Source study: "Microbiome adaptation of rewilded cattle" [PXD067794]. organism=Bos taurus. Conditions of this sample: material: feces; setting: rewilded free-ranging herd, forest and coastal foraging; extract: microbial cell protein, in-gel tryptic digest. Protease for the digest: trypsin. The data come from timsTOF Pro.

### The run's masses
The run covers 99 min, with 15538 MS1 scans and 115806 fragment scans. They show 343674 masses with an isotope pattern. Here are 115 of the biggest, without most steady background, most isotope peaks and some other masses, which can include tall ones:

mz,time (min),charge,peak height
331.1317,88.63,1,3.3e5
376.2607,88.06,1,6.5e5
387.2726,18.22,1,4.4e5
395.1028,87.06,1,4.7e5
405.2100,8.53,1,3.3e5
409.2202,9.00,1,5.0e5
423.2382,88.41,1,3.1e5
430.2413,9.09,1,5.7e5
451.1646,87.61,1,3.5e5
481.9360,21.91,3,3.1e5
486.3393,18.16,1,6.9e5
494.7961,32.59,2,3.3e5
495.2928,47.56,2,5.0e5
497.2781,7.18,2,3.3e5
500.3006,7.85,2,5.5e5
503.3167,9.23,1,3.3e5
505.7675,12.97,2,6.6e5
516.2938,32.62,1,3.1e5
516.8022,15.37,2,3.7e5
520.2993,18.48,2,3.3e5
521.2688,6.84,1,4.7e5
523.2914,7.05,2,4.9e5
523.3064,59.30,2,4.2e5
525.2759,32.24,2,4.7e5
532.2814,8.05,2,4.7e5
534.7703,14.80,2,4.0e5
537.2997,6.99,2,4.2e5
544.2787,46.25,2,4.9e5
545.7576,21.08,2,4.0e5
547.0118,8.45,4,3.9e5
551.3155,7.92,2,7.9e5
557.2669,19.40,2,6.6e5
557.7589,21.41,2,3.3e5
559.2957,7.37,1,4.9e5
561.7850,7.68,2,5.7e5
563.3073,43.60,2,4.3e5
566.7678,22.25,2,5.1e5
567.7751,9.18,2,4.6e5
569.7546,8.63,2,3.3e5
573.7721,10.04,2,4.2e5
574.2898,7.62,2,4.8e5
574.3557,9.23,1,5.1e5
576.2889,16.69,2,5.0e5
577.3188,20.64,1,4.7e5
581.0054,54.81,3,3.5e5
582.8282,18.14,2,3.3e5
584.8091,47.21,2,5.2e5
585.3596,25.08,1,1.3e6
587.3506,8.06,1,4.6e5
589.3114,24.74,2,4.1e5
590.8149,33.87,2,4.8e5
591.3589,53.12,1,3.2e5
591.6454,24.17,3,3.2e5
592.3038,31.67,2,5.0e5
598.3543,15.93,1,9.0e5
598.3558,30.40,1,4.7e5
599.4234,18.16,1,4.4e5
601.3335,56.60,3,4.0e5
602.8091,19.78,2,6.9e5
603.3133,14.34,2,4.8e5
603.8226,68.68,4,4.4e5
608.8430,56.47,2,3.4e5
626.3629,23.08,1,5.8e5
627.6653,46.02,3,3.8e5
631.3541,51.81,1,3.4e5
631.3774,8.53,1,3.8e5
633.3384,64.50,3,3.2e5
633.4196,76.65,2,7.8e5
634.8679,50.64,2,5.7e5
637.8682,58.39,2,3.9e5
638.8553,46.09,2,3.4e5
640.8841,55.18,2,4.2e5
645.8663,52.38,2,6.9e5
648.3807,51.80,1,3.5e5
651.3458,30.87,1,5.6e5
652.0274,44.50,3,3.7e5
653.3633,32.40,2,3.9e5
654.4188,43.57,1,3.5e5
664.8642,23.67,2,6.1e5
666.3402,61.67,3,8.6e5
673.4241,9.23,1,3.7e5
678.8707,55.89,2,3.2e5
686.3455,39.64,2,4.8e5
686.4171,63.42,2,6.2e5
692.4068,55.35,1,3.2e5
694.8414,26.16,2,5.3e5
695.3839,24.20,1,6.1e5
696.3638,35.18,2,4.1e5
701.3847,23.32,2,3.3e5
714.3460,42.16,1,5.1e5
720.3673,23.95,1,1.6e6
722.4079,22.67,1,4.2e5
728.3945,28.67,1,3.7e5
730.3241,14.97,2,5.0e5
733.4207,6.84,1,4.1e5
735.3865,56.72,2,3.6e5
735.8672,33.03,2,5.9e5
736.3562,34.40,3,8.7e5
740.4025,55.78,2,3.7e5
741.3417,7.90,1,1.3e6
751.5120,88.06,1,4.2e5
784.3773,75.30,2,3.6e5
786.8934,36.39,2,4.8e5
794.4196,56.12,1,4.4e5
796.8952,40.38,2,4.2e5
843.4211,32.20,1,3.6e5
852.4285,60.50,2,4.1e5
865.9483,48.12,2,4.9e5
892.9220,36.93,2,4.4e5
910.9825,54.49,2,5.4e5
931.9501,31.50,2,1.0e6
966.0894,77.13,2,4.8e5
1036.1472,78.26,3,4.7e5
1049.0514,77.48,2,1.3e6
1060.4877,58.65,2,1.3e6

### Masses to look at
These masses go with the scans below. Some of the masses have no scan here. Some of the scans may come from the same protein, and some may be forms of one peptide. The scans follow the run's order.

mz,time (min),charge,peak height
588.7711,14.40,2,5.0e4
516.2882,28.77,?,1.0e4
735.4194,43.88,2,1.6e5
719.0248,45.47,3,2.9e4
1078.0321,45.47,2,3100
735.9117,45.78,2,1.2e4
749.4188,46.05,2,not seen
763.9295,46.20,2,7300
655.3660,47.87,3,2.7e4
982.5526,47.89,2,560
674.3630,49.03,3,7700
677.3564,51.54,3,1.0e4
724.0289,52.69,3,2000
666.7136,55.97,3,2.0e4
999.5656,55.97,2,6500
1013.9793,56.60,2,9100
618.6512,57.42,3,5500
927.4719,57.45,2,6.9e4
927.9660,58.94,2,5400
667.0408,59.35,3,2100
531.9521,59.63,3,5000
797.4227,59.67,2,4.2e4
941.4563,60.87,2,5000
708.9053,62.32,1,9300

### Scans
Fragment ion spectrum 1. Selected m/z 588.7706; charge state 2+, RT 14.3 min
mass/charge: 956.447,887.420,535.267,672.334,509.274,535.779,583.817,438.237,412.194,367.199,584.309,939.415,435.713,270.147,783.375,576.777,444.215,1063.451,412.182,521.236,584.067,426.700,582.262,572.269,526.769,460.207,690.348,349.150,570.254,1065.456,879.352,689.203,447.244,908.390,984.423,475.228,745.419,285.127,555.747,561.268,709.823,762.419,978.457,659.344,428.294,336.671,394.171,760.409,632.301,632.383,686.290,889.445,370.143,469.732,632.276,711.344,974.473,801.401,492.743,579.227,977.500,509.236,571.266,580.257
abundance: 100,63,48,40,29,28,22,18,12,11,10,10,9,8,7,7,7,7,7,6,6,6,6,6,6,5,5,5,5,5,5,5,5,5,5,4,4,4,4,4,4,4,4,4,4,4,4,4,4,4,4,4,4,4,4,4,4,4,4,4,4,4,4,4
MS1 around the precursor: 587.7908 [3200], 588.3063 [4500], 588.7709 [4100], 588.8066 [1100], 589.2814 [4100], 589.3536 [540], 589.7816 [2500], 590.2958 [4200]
Interpretation: unknown

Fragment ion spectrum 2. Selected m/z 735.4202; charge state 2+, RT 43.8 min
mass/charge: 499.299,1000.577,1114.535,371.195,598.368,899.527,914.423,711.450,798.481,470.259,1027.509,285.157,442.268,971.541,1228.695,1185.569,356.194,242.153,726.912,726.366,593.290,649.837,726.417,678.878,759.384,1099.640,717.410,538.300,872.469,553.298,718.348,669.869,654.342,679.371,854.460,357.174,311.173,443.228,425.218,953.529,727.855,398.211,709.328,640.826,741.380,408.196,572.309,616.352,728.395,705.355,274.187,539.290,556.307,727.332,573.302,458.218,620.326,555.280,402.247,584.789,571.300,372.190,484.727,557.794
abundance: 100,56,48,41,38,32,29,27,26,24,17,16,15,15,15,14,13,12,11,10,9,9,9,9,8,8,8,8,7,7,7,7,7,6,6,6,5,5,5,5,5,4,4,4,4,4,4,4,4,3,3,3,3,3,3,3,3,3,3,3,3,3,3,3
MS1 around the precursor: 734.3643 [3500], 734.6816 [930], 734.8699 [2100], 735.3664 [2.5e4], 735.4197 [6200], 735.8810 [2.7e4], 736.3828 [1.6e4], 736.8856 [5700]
Interpretation: IQEVTTSLVPGAVR
How sure: 0.99
Next best: -
Source protein: Resistin (RETN, Q762I5)
Annotated peaks: 242.153: b2 | 274.187: y2 | 357.174: int(QEV) | 371.195: b3 | 402.247: y4 | 442.268: a4 | 470.259: b4 | 499.299: y5 | 553.298: b5-H2O | 571.300: b5 | 598.368: y6 | 654.342: b6-H2O | 669.869: y13-H2O^2 | 678.878: y13^2 | 711.450: y7 | 726.417: p-H2O^2 | 726.912: p-NH3^2 | 741.380: b7-H2O | 759.384: b7 | 798.481: y8 | 854.460: b8-H2O | 872.469: b8 | 899.527: y9 | 953.529: b9-H2O | 971.541: b9 | 1000.577: y10 | 1099.640: y11 | 1228.695: y12

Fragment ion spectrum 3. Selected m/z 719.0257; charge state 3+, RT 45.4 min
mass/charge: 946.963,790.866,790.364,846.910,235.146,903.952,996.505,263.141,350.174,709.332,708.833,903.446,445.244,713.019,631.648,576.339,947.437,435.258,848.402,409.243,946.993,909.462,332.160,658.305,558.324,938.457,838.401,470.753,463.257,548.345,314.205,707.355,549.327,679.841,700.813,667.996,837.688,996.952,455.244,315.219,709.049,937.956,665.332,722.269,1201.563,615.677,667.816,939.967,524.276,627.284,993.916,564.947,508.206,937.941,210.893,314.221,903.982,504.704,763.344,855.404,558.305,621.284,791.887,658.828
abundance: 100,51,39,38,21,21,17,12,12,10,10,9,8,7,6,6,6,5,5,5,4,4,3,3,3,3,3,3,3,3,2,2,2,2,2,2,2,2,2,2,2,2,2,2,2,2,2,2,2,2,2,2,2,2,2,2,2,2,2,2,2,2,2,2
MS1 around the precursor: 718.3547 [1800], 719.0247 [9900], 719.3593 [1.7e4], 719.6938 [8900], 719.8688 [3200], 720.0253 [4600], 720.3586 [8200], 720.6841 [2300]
Interpretation: YVSLIYTNYEAGKEDYVK
How sure: 0.99
Next best: -
Source protein: Glutathione S-transferase P (GSTP1, P28801)
Annotated peaks: 235.146: a2 | 263.141: b2 | 314.205: int(SLI) | 332.160: b3-H2O | 350.174: b3 | 409.243: y3 | 435.258: a4 | 445.244: b4-H2O | 455.244: y8^2 | 463.257: b4 | 508.206: int(TNYE) | 524.276: y4 | 548.345: a5 | 558.324: b5-H2O | 576.339: b5 | 631.648: y16^3 | 658.305: y11^2 | 708.833: y12^2 | 709.332: y12^2+i | 713.019: p-H2O^3 | 790.364: y13^2 | 790.866: y13^2+i | 838.401: y14-NH3^2 | 846.910: y14^2 | 903.446: y15^2 | 909.462: y8 | 937.956: y16-H2O^2 | 938.457: y16-NH3^2 | 946.963: y16^2 | 996.505: y17^2 | 1201.563: y10

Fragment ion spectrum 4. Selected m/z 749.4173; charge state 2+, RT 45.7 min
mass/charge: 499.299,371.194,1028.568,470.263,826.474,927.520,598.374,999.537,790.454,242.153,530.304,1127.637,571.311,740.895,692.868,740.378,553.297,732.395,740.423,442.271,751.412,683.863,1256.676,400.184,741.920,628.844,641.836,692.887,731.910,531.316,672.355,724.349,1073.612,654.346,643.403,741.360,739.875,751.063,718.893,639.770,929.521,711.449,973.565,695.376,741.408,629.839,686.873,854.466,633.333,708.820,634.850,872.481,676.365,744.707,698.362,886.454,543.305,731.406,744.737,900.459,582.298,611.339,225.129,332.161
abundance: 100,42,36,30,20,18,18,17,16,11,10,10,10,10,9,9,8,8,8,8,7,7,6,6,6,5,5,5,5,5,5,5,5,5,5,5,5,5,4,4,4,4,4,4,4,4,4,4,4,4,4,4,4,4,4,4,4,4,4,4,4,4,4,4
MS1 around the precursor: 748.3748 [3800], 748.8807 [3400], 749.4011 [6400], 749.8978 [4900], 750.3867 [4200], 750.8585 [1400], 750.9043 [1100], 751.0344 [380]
Compared with scan 2, the neutral mass is about 27.99 Da heavier. Shared peaks include that scan's b2, b3, b4, b5, y5, y6 and y7. Moved by the same mass: that scan's b8 to 900.459, b9 to 999.537, y8 to 826.474, y9 to 927.520, y10 to 1028.568.
Interpretation: IQEVTTS(+27.99)LVPGAVR
How sure: 0.90
Next best: -
Source protein: Resistin (RETN, Q762I5)
Annotated peaks: 242.153: b2 | 371.194: b3 | 470.263: b4 | 499.299: y5 | 553.297: b5-H2O | 571.311: b5 | 598.374: y6 | 628.844: y12^2 | 654.346: b6-H2O | 672.355: b6 | 683.863: y13-H2O^2 | 692.868: y13^2 | 711.449: y7 | 740.423: p-H2O^2 | 740.895: p-NH3^2 | 826.474: y8 | 900.459: b8 | 927.520: y9 | 999.537: b9 | 1028.568: y10 | 1127.637: y11 | 1256.676: y12

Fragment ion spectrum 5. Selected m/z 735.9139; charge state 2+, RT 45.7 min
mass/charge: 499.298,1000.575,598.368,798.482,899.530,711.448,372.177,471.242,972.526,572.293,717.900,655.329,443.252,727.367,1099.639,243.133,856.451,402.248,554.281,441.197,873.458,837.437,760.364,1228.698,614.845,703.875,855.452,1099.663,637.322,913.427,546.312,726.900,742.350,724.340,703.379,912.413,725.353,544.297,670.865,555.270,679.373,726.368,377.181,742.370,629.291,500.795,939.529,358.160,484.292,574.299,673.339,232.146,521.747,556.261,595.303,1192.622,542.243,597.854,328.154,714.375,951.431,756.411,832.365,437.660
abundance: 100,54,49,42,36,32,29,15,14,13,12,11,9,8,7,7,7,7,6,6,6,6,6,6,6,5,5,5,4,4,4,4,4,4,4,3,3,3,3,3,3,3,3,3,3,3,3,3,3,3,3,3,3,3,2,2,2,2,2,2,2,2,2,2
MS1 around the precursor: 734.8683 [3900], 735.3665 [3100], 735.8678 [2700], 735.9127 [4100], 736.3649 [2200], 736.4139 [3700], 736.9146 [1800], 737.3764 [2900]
Against scan 2, the neutral mass is about 0.99 Da heavier. Recurring here: scan 2's y5, y6, y7, y8, y9, y10, y11 and y12. Shifted by that mass: that scan's b2 to 243.133, b3 to 372.177, b4 to 471.242, b5 to 572.293, b7 to 760.364.
Interpretation: IQ(+0.98)EVTTSLVPGAVR
How sure: 0.99
Next best: -
Source protein: Resistin (RETN, Q762I5)
Annotated peaks: 243.133: b2 | 358.160: int(Q(+0.98)EV) | 372.177: b3 | 402.248: y4 | 443.252: a4 | 471.242: b4 | 499.298: y5 | 500.795: y10^2 | 544.297: a5 | 554.281: b5-H2O | 555.270: b5-NH3 | 572.293: b5 | 598.368: y6 | 614.845: y12^2 | 655.329: b6-H2O | 670.865: y13-NH3^2 | 673.339: b6 | 679.373: y13^2 | 711.448: y7 | 726.900: p-H2O^2 | 742.370: b7-H2O | 760.364: b7 | 798.482: y8 | 855.452: b8-H2O | 873.458: b8 | 899.530: y9 | 972.526: b9 | 1000.575: y10 | 1099.639: y11 | 1228.698: y12

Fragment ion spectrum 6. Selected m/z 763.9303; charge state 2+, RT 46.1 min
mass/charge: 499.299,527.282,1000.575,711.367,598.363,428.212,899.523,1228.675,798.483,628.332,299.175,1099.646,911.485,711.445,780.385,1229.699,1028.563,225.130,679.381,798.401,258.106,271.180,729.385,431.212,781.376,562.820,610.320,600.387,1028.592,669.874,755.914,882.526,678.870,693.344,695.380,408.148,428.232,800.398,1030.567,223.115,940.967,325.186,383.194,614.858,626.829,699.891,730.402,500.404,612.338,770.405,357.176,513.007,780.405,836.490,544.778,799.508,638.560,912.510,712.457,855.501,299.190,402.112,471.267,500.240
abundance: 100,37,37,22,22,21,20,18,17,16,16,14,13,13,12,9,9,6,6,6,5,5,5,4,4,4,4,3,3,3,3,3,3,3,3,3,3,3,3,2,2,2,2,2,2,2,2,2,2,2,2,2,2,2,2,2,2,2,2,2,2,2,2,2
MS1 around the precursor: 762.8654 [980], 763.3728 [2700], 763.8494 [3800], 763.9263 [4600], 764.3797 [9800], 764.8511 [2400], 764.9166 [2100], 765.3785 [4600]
Compared with scan 2, the neutral mass is about 57.02 Da heavier. Shared peaks include that scan's y6, y7, y8, y9, y10, y11, y12 and y13^2. Moved by the same mass: that scan's b2 to 299.175, b3 to 428.212, b4 to 527.282, b5 to 628.332, b9 to 1028.563.
Interpretation: (+57.02)-IQEVTTSLVPGAVR
How sure: 0.90
Next best: -
Source protein: Resistin (RETN, Q762I5)
Annotated peaks: 258.106: int(QE) | 271.180: a2 | 299.175: b2 | 325.186: int(VPGA) | 357.176: int(QEV) | 428.212: b3 | 431.212: int(EVTT) | 499.299: y5 | 527.282: b4 | 598.363: y6 | 610.320: b5-H2O | 614.858: y12^2 | 628.332: b5 | 669.874: y13-H2O^2 | 678.870: y13^2 | 711.367: b6-H2O | 711.445: y7 | 729.385: b6 | 798.401: b7-H2O | 798.483: y8 | 899.523: y9 | 911.485: b8-H2O | 1000.575: y10 | 1028.563: b9 | 1099.646: y11 | 1228.675: y12

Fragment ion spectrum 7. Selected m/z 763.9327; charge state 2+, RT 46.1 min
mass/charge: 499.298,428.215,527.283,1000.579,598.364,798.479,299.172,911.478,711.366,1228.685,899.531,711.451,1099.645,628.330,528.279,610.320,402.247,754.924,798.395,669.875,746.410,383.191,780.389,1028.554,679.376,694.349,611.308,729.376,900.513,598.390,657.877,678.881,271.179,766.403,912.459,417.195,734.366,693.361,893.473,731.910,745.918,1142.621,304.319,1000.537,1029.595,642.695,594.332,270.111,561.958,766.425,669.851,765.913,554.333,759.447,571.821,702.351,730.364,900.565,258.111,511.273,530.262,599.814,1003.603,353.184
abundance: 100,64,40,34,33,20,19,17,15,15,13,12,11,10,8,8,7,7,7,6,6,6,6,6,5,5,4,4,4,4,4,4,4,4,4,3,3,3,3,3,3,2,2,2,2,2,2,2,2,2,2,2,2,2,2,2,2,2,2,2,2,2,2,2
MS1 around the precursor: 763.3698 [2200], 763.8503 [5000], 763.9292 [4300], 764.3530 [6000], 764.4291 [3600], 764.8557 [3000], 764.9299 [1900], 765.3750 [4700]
Same precursor as scan 6 and at about the same time. The peaks in common include that scan's y6, y7, y8, y9, y10, y11, y12 and y13^2.
Interpretation: (+57.02)-IQEVTTSLVPGAVR
How sure: 0.90
Next best: -
Source protein: Resistin (RETN, Q762I5)
Annotated peaks: 271.179: a2 | 299.172: b2 | 402.247: y4 | 428.215: b3 | 499.298: y5 | 527.283: b4 | 598.364: y6 | 610.320: b5-H2O | 611.308: b5-NH3 | 628.330: b5 | 669.875: y13-H2O^2 | 678.881: y13^2 | 711.366: b6-H2O | 711.451: y7 | 729.376: b6 | 754.924: p-H2O^2 | 798.395: b7-H2O | 798.479: y8 | 899.531: y9 | 911.478: b8-H2O | 912.459: b8-NH3 | 1000.579: y10 | 1028.554: b9 | 1099.645: y11 | 1228.685: y12

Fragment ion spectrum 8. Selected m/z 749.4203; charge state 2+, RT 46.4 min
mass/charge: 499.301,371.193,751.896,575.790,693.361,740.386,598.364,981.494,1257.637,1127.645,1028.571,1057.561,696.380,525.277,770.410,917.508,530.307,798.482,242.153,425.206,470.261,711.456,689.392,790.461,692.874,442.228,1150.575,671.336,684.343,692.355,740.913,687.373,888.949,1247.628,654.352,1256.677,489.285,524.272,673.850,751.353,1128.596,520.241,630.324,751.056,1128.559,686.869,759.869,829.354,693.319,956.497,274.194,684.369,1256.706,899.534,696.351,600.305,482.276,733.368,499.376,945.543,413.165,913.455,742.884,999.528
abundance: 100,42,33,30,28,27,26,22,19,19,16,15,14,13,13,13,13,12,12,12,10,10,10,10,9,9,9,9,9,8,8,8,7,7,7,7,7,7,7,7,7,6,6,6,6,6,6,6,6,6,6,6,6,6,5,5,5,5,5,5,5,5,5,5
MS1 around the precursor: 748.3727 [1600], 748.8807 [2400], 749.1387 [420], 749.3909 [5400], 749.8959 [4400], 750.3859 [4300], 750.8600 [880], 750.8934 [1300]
The same precursor as scan 4. A modification may sit on another residue here, which would move the fragments between the two sites. The peaks in common include scan 4's b9, y5, y6, y7, y10, y11, y12 and y13^2.
Interpretation: IQEVT(+27.99)TSLVPGAVR
How sure: 0.85
Next best: -
Source protein: Resistin (RETN, Q762I5)
Annotated peaks: 242.153: b2 | 371.193: b3 | 470.261: b4 | 482.276: y5-NH3 | 499.301: y5 | 598.364: y6 | 684.369: y13-NH3^2 | 692.874: y13^2 | 711.456: y7 | 740.913: p-NH3^2 | 798.482: y8 | 899.534: y9 | 999.528: b9 | 1028.571: y10 | 1127.645: y11 | 1256.677: y12

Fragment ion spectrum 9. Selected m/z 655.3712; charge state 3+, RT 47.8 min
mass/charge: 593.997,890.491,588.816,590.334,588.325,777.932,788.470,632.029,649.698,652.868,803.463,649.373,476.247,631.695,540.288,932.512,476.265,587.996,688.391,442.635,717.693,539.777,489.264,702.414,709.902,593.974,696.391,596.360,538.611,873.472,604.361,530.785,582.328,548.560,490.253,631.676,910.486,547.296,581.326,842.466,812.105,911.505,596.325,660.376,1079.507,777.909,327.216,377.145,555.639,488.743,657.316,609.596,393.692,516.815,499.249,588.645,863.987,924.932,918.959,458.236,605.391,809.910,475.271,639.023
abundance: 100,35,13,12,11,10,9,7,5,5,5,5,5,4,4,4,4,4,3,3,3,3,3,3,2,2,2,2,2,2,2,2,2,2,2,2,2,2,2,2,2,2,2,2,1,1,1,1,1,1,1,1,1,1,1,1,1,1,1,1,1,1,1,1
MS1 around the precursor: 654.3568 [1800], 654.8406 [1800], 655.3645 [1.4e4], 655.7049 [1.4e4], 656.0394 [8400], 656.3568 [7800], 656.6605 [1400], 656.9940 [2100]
Interpretation: ALPQHLKPFETLLSQNK
How sure: 0.99
Next best: -
Source protein: Glutathione S-transferase P (GSTP1, P28801)
Annotated peaks: 458.236: y4-H2O | 476.247: y4 | 540.288: y9^2 | 547.296: b5 | 581.326: b10^2 | 588.816: y10^2 | 593.997: y15^3 | 631.695: y16^3 | 632.029: y16^3+i | 649.373: p-H2O^3 | 649.698: p-NH3^3 | 652.868: y11^2 | 660.376: b6 | 688.391: b12^2 | 702.414: y6 | 777.932: y13^2 | 788.470: b7 | 803.463: y7 | 890.491: y15^2 | 932.512: y8

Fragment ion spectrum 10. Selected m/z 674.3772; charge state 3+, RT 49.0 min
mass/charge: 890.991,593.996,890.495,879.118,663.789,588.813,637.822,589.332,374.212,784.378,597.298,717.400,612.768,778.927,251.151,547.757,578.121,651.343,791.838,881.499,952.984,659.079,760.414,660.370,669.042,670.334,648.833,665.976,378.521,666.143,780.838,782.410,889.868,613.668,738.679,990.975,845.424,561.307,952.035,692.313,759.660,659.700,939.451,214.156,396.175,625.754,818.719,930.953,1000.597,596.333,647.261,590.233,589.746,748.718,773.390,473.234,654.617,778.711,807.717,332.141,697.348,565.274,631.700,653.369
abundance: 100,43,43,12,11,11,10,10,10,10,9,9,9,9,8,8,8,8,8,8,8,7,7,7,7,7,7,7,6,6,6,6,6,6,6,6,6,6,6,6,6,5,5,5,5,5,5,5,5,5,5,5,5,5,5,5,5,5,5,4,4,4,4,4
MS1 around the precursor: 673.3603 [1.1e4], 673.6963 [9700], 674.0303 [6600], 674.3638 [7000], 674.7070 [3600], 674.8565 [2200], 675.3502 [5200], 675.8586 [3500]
Interpretation: (+57.02)-ALPQHLKPFETLLSQNK
How sure: 0.30
Next best: -
Source protein: Glutathione S-transferase P (GSTP1, P28801), if the peptide is right
Annotated peaks: 214.156: a2 | 588.813: y10^2 | 589.332: y5 | 593.996: y15^3 | 651.343: b11-H2O^2 | 660.370: b11^2 | 717.400: b6 | 881.499: y15-H2O^2 | 890.495: y15^2

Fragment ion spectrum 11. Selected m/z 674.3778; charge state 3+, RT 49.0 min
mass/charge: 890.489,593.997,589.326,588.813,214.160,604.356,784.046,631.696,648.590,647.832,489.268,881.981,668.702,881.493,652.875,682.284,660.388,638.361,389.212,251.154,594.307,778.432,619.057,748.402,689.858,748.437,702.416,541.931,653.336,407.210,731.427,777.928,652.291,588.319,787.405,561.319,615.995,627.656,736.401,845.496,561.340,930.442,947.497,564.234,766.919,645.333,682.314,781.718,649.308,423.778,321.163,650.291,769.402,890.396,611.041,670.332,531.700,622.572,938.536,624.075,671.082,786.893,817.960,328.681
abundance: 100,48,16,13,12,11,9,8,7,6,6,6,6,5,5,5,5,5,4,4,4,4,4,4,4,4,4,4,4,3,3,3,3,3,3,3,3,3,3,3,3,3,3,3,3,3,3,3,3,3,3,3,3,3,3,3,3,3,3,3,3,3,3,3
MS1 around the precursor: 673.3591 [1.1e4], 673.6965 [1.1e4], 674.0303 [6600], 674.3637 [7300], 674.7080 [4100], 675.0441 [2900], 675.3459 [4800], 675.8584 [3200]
Interpretation: (+57.02)-ALPQHLKPFETLLSQNK
How sure: 0.35
Next best: -
Source protein: Glutathione S-transferase P (GSTP1, P28801), if the peptide is right
Annotated peaks: 389.212: y3 | 588.813: y10^2 | 589.326: y5 | 593.997: y15^3 | 604.356: int(PQHLK) | 668.702: p-NH3^3 | 702.416: y6 | 777.928: y13^2 | 778.432: y13^2+i | 845.496: b7 | 881.981: y15-NH3^2 | 890.489: y15^2

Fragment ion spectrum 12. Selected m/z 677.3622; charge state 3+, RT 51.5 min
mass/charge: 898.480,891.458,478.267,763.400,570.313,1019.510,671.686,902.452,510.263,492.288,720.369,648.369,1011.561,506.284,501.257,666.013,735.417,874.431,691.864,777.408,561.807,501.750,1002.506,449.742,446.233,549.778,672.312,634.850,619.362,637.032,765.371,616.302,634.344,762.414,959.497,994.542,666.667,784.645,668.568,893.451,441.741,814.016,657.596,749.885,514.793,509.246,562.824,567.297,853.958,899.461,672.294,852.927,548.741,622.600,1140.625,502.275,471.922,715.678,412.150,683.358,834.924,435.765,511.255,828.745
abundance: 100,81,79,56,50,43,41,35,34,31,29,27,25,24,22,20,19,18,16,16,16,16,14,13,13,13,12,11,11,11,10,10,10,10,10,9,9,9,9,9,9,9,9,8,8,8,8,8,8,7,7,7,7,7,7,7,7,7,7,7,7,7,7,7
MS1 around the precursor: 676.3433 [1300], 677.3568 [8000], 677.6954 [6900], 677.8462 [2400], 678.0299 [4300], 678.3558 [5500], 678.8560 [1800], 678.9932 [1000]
Interpretation: not identified

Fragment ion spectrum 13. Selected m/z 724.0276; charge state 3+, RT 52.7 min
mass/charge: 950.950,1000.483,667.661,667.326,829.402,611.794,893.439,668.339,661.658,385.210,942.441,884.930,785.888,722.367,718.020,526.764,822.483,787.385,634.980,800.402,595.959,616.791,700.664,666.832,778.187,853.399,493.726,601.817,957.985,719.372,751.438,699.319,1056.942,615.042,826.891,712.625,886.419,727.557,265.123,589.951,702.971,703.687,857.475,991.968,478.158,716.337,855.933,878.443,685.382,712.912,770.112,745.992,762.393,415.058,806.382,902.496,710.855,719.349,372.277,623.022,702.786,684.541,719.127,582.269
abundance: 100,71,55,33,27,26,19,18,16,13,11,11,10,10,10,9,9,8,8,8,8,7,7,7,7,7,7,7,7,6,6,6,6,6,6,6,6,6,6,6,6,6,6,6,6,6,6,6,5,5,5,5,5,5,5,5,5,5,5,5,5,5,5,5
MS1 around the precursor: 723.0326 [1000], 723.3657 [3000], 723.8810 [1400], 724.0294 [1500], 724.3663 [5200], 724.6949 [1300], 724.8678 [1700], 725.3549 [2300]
Interpretation: GIVDQSQQ(+0.98)AYQEAFEISKK
How sure: 0.30
Next best: GIVDQSQ(+0.98)QAYQEAFEISKK - 0.30; GIVDQSQQAYQ(+0.98)EAFEISKK - 0.25
Source protein: 14-3-3 protein zeta/delta (YWHAZ, P63103)
Annotated peaks (top candidate): 385.210: b4 | 667.326: y17^3 | 667.661: y17^3+i | 718.020: p-H2O^3 | 751.438: y6 | 785.888: y13^2 | 822.483: y7 | 829.402: y14^2 | 884.930: y15-NH3^2 | 893.439: y15^2 | 942.441: y16-NH3^2 | 950.950: y16^2 | 991.968: y17-NH3^2 | 1000.483: y17^2

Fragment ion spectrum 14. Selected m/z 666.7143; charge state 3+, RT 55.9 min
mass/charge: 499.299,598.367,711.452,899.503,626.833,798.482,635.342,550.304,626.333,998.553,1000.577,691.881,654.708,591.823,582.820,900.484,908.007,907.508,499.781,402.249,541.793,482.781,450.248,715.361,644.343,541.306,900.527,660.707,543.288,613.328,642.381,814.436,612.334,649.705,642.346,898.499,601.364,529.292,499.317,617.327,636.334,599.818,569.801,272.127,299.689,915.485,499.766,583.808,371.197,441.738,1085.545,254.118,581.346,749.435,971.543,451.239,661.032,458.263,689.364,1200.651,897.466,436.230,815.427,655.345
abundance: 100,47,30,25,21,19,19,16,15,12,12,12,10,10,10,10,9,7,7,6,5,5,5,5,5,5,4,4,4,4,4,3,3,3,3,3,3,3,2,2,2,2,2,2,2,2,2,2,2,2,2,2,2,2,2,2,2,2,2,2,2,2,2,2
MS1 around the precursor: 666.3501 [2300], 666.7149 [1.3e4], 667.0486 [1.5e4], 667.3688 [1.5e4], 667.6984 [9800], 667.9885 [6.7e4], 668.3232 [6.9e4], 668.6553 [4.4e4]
Compared with scan 2, this peptide measures about 528.30 Da heavier. Shared peaks include that scan's y4, y5, y6, y7, y8 and y10. Shifted by that mass: that scan's b4 to 998.553 (b9 here).
Interpretation: AISEKIQEVTTSLVPGAVR
How sure: 0.99
Next best: -
Source protein: Resistin (RETN, Q762I5)
Annotated peaks: 299.689: y6^2 | 402.249: y4 | 441.738: b8-NH3^2 | 450.248: b8^2 | 458.263: int(ISEK) | 499.299: y5 | 499.781: b9^2 | 529.292: b5 | 541.306: b10-H2O^2 | 541.793: b10-NH3^2 | 550.304: b10^2 | 581.346: y6-NH3 | 591.823: b11-H2O^2 | 598.367: y6 | 635.342: b12-H2O^2 | 642.381: b6 | 644.343: b12^2 | 660.707: p-H2O^3 | 661.032: p-NH3^3 | 691.881: b13-H2O^2 | 711.452: y7 | 798.482: y8 | 898.499: y17-H2O^2 | 907.508: y17^2 | 908.007: y17^2+i | 998.553: b9 | 1000.577: y10 | 1200.651: b11

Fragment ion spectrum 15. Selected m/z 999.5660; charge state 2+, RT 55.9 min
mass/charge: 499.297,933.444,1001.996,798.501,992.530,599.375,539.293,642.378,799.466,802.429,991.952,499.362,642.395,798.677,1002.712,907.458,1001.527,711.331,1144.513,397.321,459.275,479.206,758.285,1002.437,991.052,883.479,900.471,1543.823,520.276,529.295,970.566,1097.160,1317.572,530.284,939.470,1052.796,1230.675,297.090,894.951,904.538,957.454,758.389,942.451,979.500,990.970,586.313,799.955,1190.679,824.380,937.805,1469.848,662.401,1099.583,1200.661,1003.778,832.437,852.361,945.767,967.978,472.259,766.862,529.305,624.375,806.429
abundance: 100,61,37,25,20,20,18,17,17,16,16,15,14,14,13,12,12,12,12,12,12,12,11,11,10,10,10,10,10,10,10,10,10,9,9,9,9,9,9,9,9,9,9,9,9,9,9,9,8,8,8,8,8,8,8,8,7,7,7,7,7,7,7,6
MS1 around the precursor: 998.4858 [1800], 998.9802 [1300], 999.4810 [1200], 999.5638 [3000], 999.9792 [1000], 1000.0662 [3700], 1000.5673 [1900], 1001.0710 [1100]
The same neutral mass as scan 14, in a different charge state and at about the same time. Shared peaks include that scan's b5, b6, b11 and y5.
Interpretation: AISEKIQEVTTSLVPGAVR
How sure: 0.90
Next best: -
Source protein: Resistin (RETN, Q762I5)
Annotated peaks: 499.297: y5 | 529.295: b5 | 624.375: b6-H2O | 642.378: b6 | 799.466: y15^2 | 991.052: p-NH3^2 | 1099.583: b10 | 1200.661: b11 | 1469.848: y14

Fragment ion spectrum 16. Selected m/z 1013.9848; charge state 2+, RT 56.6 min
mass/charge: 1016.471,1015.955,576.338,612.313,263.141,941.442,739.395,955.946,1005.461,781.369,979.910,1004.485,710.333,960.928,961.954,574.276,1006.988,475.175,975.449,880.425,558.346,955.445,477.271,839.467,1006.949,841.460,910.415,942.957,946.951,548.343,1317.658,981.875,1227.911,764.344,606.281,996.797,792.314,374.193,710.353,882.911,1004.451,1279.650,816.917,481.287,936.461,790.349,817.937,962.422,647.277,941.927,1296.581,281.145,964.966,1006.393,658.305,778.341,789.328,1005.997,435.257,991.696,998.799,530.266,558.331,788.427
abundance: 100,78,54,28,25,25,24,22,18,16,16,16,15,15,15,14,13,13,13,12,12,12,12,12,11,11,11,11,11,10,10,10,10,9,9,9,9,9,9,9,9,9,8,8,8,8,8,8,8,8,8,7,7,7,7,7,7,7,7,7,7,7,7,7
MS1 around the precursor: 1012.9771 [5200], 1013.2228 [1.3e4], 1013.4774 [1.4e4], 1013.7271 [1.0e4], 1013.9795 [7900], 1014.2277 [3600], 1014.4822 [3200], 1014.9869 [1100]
Against scan 3, the neutral mass is about 128.10 Da lighter. Shared peaks include scan 3's b2 and b5. Shifted by that mass, divided by the ion's charge: scan 3's y3 to 281.145 (y2 here), y8 to 781.369 (y7 here), y16^2 to 882.911 (y15^2 here).
Interpretation: YVSLIYTNYEAGKEDYV
How sure: 0.99
Next best: -
Source protein: Glutathione S-transferase P (GSTP1, P28801)
Annotated peaks: 263.141: b2 | 281.145: y2 | 477.271: int(SLIY) | 548.343: a5 | 558.331: b5-H2O | 576.338: b5 | 710.333: y6 | 739.395: b6 | 764.344: y7-NH3 | 781.369: y7 | 882.911: y15^2 | 910.415: y8 | 946.951: b16-NH3^2 | 955.445: b16^2 | 955.946: b16^2+i | 1005.461: p-NH3^2 | 1317.658: b11

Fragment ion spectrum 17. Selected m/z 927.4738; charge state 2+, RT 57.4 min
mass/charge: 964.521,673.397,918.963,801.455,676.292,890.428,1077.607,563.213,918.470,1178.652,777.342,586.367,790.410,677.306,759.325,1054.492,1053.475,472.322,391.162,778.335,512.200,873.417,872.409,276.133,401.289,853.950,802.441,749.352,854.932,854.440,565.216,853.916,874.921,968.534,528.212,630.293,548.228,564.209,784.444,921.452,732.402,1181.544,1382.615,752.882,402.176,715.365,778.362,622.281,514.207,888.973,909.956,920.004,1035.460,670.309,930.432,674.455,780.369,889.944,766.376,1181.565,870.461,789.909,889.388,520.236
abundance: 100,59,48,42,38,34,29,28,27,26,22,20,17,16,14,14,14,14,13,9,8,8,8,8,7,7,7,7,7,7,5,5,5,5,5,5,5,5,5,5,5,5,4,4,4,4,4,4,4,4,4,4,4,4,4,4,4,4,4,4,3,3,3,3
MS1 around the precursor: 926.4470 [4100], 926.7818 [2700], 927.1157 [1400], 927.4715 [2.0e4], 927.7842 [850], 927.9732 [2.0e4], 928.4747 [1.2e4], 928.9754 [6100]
Interpretation: FQDGDLTLYQSNAILR
How sure: 0.99
Next best: -
Source protein: Glutathione S-transferase P (GSTP1, P28801)
Annotated peaks: 276.133: b2 | 391.162: b3 | 401.289: y3 | 472.322: y4 | 563.213: b5 | 586.367: y5 | 673.397: y6 | 676.292: b6 | 732.402: y13^2 | 759.325: b7-H2O | 777.342: b7 | 784.444: y7-NH3 | 789.909: y14^2 | 801.455: y7 | 853.950: y15^2 | 872.409: b8-H2O | 873.417: b8-H2O+i | 890.428: b8 | 918.470: p-H2O^2 | 918.963: p-NH3^2 | 964.521: y8 | 1035.460: b9-H2O | 1053.475: b9 | 1077.607: y9 | 1178.652: y10 | 1181.544: b10 | 1382.615: b12

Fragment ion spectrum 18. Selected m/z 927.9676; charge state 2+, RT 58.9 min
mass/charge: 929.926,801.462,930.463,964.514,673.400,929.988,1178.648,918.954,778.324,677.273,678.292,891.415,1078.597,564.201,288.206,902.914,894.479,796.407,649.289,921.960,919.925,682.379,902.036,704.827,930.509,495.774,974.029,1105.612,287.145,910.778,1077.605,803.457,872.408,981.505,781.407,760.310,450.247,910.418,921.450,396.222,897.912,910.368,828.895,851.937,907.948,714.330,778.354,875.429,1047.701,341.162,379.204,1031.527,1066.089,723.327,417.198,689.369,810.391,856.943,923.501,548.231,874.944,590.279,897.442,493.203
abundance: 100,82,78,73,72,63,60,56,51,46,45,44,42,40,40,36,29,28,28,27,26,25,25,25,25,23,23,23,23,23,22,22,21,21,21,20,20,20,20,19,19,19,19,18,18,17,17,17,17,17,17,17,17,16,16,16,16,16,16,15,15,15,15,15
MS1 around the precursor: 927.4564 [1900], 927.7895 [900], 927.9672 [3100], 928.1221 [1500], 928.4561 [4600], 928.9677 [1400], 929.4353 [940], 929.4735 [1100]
Relative to scan 17, this peptide measures about 0.99 Da heavier. Shared peaks include scan 17's y6, y7, y8, y9 and y10. Shifted by that mass: scan 17's b5 to 564.201, b6 to 677.273, b7 to 778.324, b8 to 891.415.
Interpretation: FQ(+0.98)DGDLTLYQSNAILR
How sure: 0.85
Next best: -
Source protein: Glutathione S-transferase P (GSTP1, P28801)
Annotated peaks: 288.206: y2 | 493.203: int(YQSN) | 564.201: b5 | 673.400: y6 | 677.273: b6 | 760.310: b7-H2O | 778.324: b7 | 781.407: y14-NH3^2 | 801.462: y7 | 891.415: b8 | 918.954: p-H2O^2 | 964.514: y8 | 1077.605: y9 | 1178.648: y10

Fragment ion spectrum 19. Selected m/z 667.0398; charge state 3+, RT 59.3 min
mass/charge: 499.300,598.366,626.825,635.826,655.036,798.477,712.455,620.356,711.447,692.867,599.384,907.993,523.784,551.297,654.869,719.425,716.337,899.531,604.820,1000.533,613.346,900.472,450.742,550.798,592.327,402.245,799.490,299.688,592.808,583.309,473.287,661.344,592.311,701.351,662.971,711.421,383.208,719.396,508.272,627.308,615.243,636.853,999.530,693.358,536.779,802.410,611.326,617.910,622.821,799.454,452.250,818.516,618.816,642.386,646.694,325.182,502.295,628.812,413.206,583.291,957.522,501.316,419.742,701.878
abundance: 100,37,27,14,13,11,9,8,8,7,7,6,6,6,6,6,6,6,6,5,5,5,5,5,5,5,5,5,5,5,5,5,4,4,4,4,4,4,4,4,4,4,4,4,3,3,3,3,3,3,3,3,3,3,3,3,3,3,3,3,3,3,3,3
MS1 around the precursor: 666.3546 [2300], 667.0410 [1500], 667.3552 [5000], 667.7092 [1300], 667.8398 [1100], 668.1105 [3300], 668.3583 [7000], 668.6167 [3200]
Relative to scan 14, this peptide measures about 0.98 Da heavier. Shared peaks include that scan's b6, y4, y5, y6, y6^2, y7 and y8. Moved by the same mass, divided by the ion's charge: that scan's b8^2 to 450.742, b9 to 999.530, b10^2 to 550.798, y17^2 to 907.993.
Interpretation: AISEKIQ(+0.98)EVTTSLVPGAVR
How sure: 0.95
Next best: -
Source protein: Resistin (RETN, Q762I5)
Annotated peaks: 299.688: y6^2 | 402.245: y4 | 450.742: b8^2 | 499.300: y5 | 550.798: b10^2 | 551.297: b10^2+i | 592.311: b11-H2O^2 | 592.808: b11-NH3^2 | 598.366: y6 | 635.826: b12-H2O^2 | 642.386: b6 | 692.867: b13-NH3^2 | 711.447: y7 | 798.477: y8 | 899.531: y9 | 900.472: b8 | 907.993: y17^2 | 999.530: b9

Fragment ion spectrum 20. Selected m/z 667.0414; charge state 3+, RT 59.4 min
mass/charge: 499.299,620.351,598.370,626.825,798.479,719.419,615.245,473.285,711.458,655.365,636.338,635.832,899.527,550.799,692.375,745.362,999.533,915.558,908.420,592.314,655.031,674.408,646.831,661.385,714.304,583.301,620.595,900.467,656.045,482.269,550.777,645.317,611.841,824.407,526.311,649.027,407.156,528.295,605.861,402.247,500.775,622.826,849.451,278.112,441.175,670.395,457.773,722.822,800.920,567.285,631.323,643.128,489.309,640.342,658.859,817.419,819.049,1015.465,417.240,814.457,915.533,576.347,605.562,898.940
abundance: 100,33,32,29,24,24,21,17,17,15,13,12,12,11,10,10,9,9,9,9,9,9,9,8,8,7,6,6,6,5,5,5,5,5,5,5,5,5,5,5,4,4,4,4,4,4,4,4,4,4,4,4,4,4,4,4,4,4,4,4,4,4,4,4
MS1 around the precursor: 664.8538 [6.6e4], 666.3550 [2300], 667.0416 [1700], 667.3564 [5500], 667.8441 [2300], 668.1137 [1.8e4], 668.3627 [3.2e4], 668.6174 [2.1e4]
Same precursor as scan 19 and at about the same time. The peaks in common include scan 19's b9, b10^2, y4, y5, y6, y7, y8 and y9.
Interpretation: AISEKIQ(+0.98)EVTTSLVPGAVR
How sure: 0.80
Next best: -
Source protein: Resistin (RETN, Q762I5), if the peptide is right
Annotated peaks: 402.247: y4 | 482.269: y5-NH3 | 499.299: y5 | 550.799: b10^2 | 592.314: b11-H2O^2 | 598.370: y6 | 635.832: b12-H2O^2 | 636.338: b12-H2O^2+i | 692.375: b13-H2O^2 | 711.458: y7 | 798.479: y8 | 899.527: y9 | 900.467: b8 | 999.533: b9

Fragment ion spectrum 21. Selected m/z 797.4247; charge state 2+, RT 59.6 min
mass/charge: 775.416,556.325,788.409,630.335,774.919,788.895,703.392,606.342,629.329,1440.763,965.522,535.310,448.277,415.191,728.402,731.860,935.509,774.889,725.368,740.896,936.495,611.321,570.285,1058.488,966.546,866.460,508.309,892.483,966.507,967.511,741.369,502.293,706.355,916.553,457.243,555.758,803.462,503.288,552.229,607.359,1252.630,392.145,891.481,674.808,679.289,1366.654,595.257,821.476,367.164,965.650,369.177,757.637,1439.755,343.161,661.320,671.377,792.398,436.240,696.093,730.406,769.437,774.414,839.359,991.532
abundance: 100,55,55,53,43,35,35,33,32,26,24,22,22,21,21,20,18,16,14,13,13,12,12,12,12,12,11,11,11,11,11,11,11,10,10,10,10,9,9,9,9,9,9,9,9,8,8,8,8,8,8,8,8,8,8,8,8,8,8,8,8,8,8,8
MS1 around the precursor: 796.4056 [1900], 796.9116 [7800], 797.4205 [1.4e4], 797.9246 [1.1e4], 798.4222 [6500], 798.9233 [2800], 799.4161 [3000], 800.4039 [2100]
Interpretation: (+57.02)-PPYTIVYFPVQGR
How sure: 0.90
Next best: -
Source protein: Glutathione S-transferase P (GSTP1, P28801)
Annotated peaks: 415.191: b3 | 556.325: y5 | 611.321: b5-H2O | 629.329: b5 | 703.392: y6 | 728.402: b6 | 788.409: p-H2O^2 | 866.460: y7 | 965.522: y8 | 1439.755: y12

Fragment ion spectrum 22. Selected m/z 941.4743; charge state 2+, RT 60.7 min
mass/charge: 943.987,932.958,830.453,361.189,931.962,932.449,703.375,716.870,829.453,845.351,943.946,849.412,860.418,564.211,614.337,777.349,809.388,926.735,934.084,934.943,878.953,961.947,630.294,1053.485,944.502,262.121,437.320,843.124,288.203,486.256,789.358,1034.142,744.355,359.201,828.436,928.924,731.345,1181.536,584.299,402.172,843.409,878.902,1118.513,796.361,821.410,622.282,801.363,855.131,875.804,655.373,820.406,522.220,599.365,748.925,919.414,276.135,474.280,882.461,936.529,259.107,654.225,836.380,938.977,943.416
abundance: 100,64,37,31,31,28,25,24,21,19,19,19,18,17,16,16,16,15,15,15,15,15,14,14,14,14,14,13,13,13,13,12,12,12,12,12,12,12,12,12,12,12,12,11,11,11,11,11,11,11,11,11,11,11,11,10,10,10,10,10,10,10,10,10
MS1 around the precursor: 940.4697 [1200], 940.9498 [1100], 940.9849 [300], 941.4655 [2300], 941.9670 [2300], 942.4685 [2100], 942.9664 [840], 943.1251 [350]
Interpretation: no peptide assigned

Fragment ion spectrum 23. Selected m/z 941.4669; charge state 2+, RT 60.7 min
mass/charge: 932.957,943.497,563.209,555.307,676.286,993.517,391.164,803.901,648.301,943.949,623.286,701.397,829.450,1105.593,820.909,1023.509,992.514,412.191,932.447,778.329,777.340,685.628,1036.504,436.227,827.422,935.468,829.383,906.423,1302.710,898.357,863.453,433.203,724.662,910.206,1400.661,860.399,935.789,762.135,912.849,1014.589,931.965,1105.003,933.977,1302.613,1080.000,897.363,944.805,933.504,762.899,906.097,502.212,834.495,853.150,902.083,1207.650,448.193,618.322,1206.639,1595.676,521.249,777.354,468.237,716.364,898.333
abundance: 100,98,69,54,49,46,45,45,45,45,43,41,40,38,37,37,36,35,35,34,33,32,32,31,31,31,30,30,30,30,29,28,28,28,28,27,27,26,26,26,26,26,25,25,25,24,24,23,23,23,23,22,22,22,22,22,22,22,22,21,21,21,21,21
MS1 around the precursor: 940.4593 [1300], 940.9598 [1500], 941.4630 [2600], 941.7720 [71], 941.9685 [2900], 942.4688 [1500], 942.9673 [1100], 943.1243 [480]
Relative to scan 17, this peptide measures about 27.99 Da heavier. Shared peaks include that scan's b3, b5, b6 and b7. Moved by the same mass: that scan's y6 to 701.397, y7 to 829.450, y8 to 992.514, y9 to 1105.593, y10 to 1206.639.
Interpretation: FQDGDLTLYQS(+27.99)NAILR
How sure: 0.80
Next best: -
Source protein: Glutathione S-transferase P (GSTP1, P28801), if the peptide is right
Annotated peaks: 391.164: b3 | 563.209: b5 | 648.301: a6 | 676.286: b6 | 701.397: y6 | 777.340: b7 | 803.901: y14^2 | 829.450: y7 | 932.447: p-H2O^2 | 932.957: p-NH3^2 | 992.514: y8 | 1105.593: y9 | 1206.639: y10 | 1207.650: y10+i | 1302.710: y11-NH3

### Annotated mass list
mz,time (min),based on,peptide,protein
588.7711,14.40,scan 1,unassigned,-
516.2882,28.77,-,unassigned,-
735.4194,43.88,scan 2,IQEVTTSLVPGAVR,RETN
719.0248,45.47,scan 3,YVSLIYTNYEAGKEDYVK,GSTP1
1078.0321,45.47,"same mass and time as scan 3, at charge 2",YVSLIYTNYEAGKEDYVK,GSTP1
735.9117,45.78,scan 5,IQ(+0.98)EVTTSLVPGAVR,RETN
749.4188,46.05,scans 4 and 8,IQEVTTS(+27.99)LVPGAVR,RETN
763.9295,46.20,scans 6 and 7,(+57.02)-IQEVTTSLVPGAVR,RETN
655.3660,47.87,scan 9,ALPQHLKPFETLLSQNK,GSTP1
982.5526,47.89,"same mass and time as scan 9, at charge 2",ALPQHLKPFETLLSQNK,GSTP1
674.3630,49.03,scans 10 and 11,(+57.02)-ALPQHLKPFETLLSQNK (only a guess),"GSTP1, if the peptide is right"
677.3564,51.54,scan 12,unassigned,-
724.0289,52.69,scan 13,GIVDQSQQ(+0.98)AYQEAFEISKK (site uncertain),YWHAZ
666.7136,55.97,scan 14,AISEKIQEVTTSLVPGAVR,RETN
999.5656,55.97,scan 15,AISEKIQEVTTSLVPGAVR,RETN
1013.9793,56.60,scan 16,YVSLIYTNYEAGKEDYV,GSTP1
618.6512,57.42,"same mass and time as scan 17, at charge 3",FQDGDLTLYQSNAILR,GSTP1
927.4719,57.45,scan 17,FQDGDLTLYQSNAILR,GSTP1
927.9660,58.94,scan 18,FQ(+0.98)DGDLTLYQSNAILR,GSTP1
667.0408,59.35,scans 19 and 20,AISEKIQ(+0.98)EVTTSLVPGAVR,RETN
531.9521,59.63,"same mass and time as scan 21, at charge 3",(+57.02)-PPYTIVYFPVQGR,GSTP1
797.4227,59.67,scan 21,(+57.02)-PPYTIVYFPVQGR,GSTP1
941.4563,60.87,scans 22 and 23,FQDGDLTLYQS(+27.99)NAILR (uncertain),"GSTP1, if the peptide is right"
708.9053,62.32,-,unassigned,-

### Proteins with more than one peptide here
- Scans 2, 4, 5, 6, 7, 8, 14, 15 and 19: 2 peptides of Resistin (RETN, Q762I5). These scans cover residues 27-45 of its 109 residues. Scan 20 may belong here too.
- Scans 3, 9, 16, 17, 18 and 21: 5 peptides of Glutathione S-transferase P (GSTP1, P28801). These scans cover residues 2-14, 56-71 and 104-138 of its 210 residues. Scans 10, 11 and 23 may belong here too.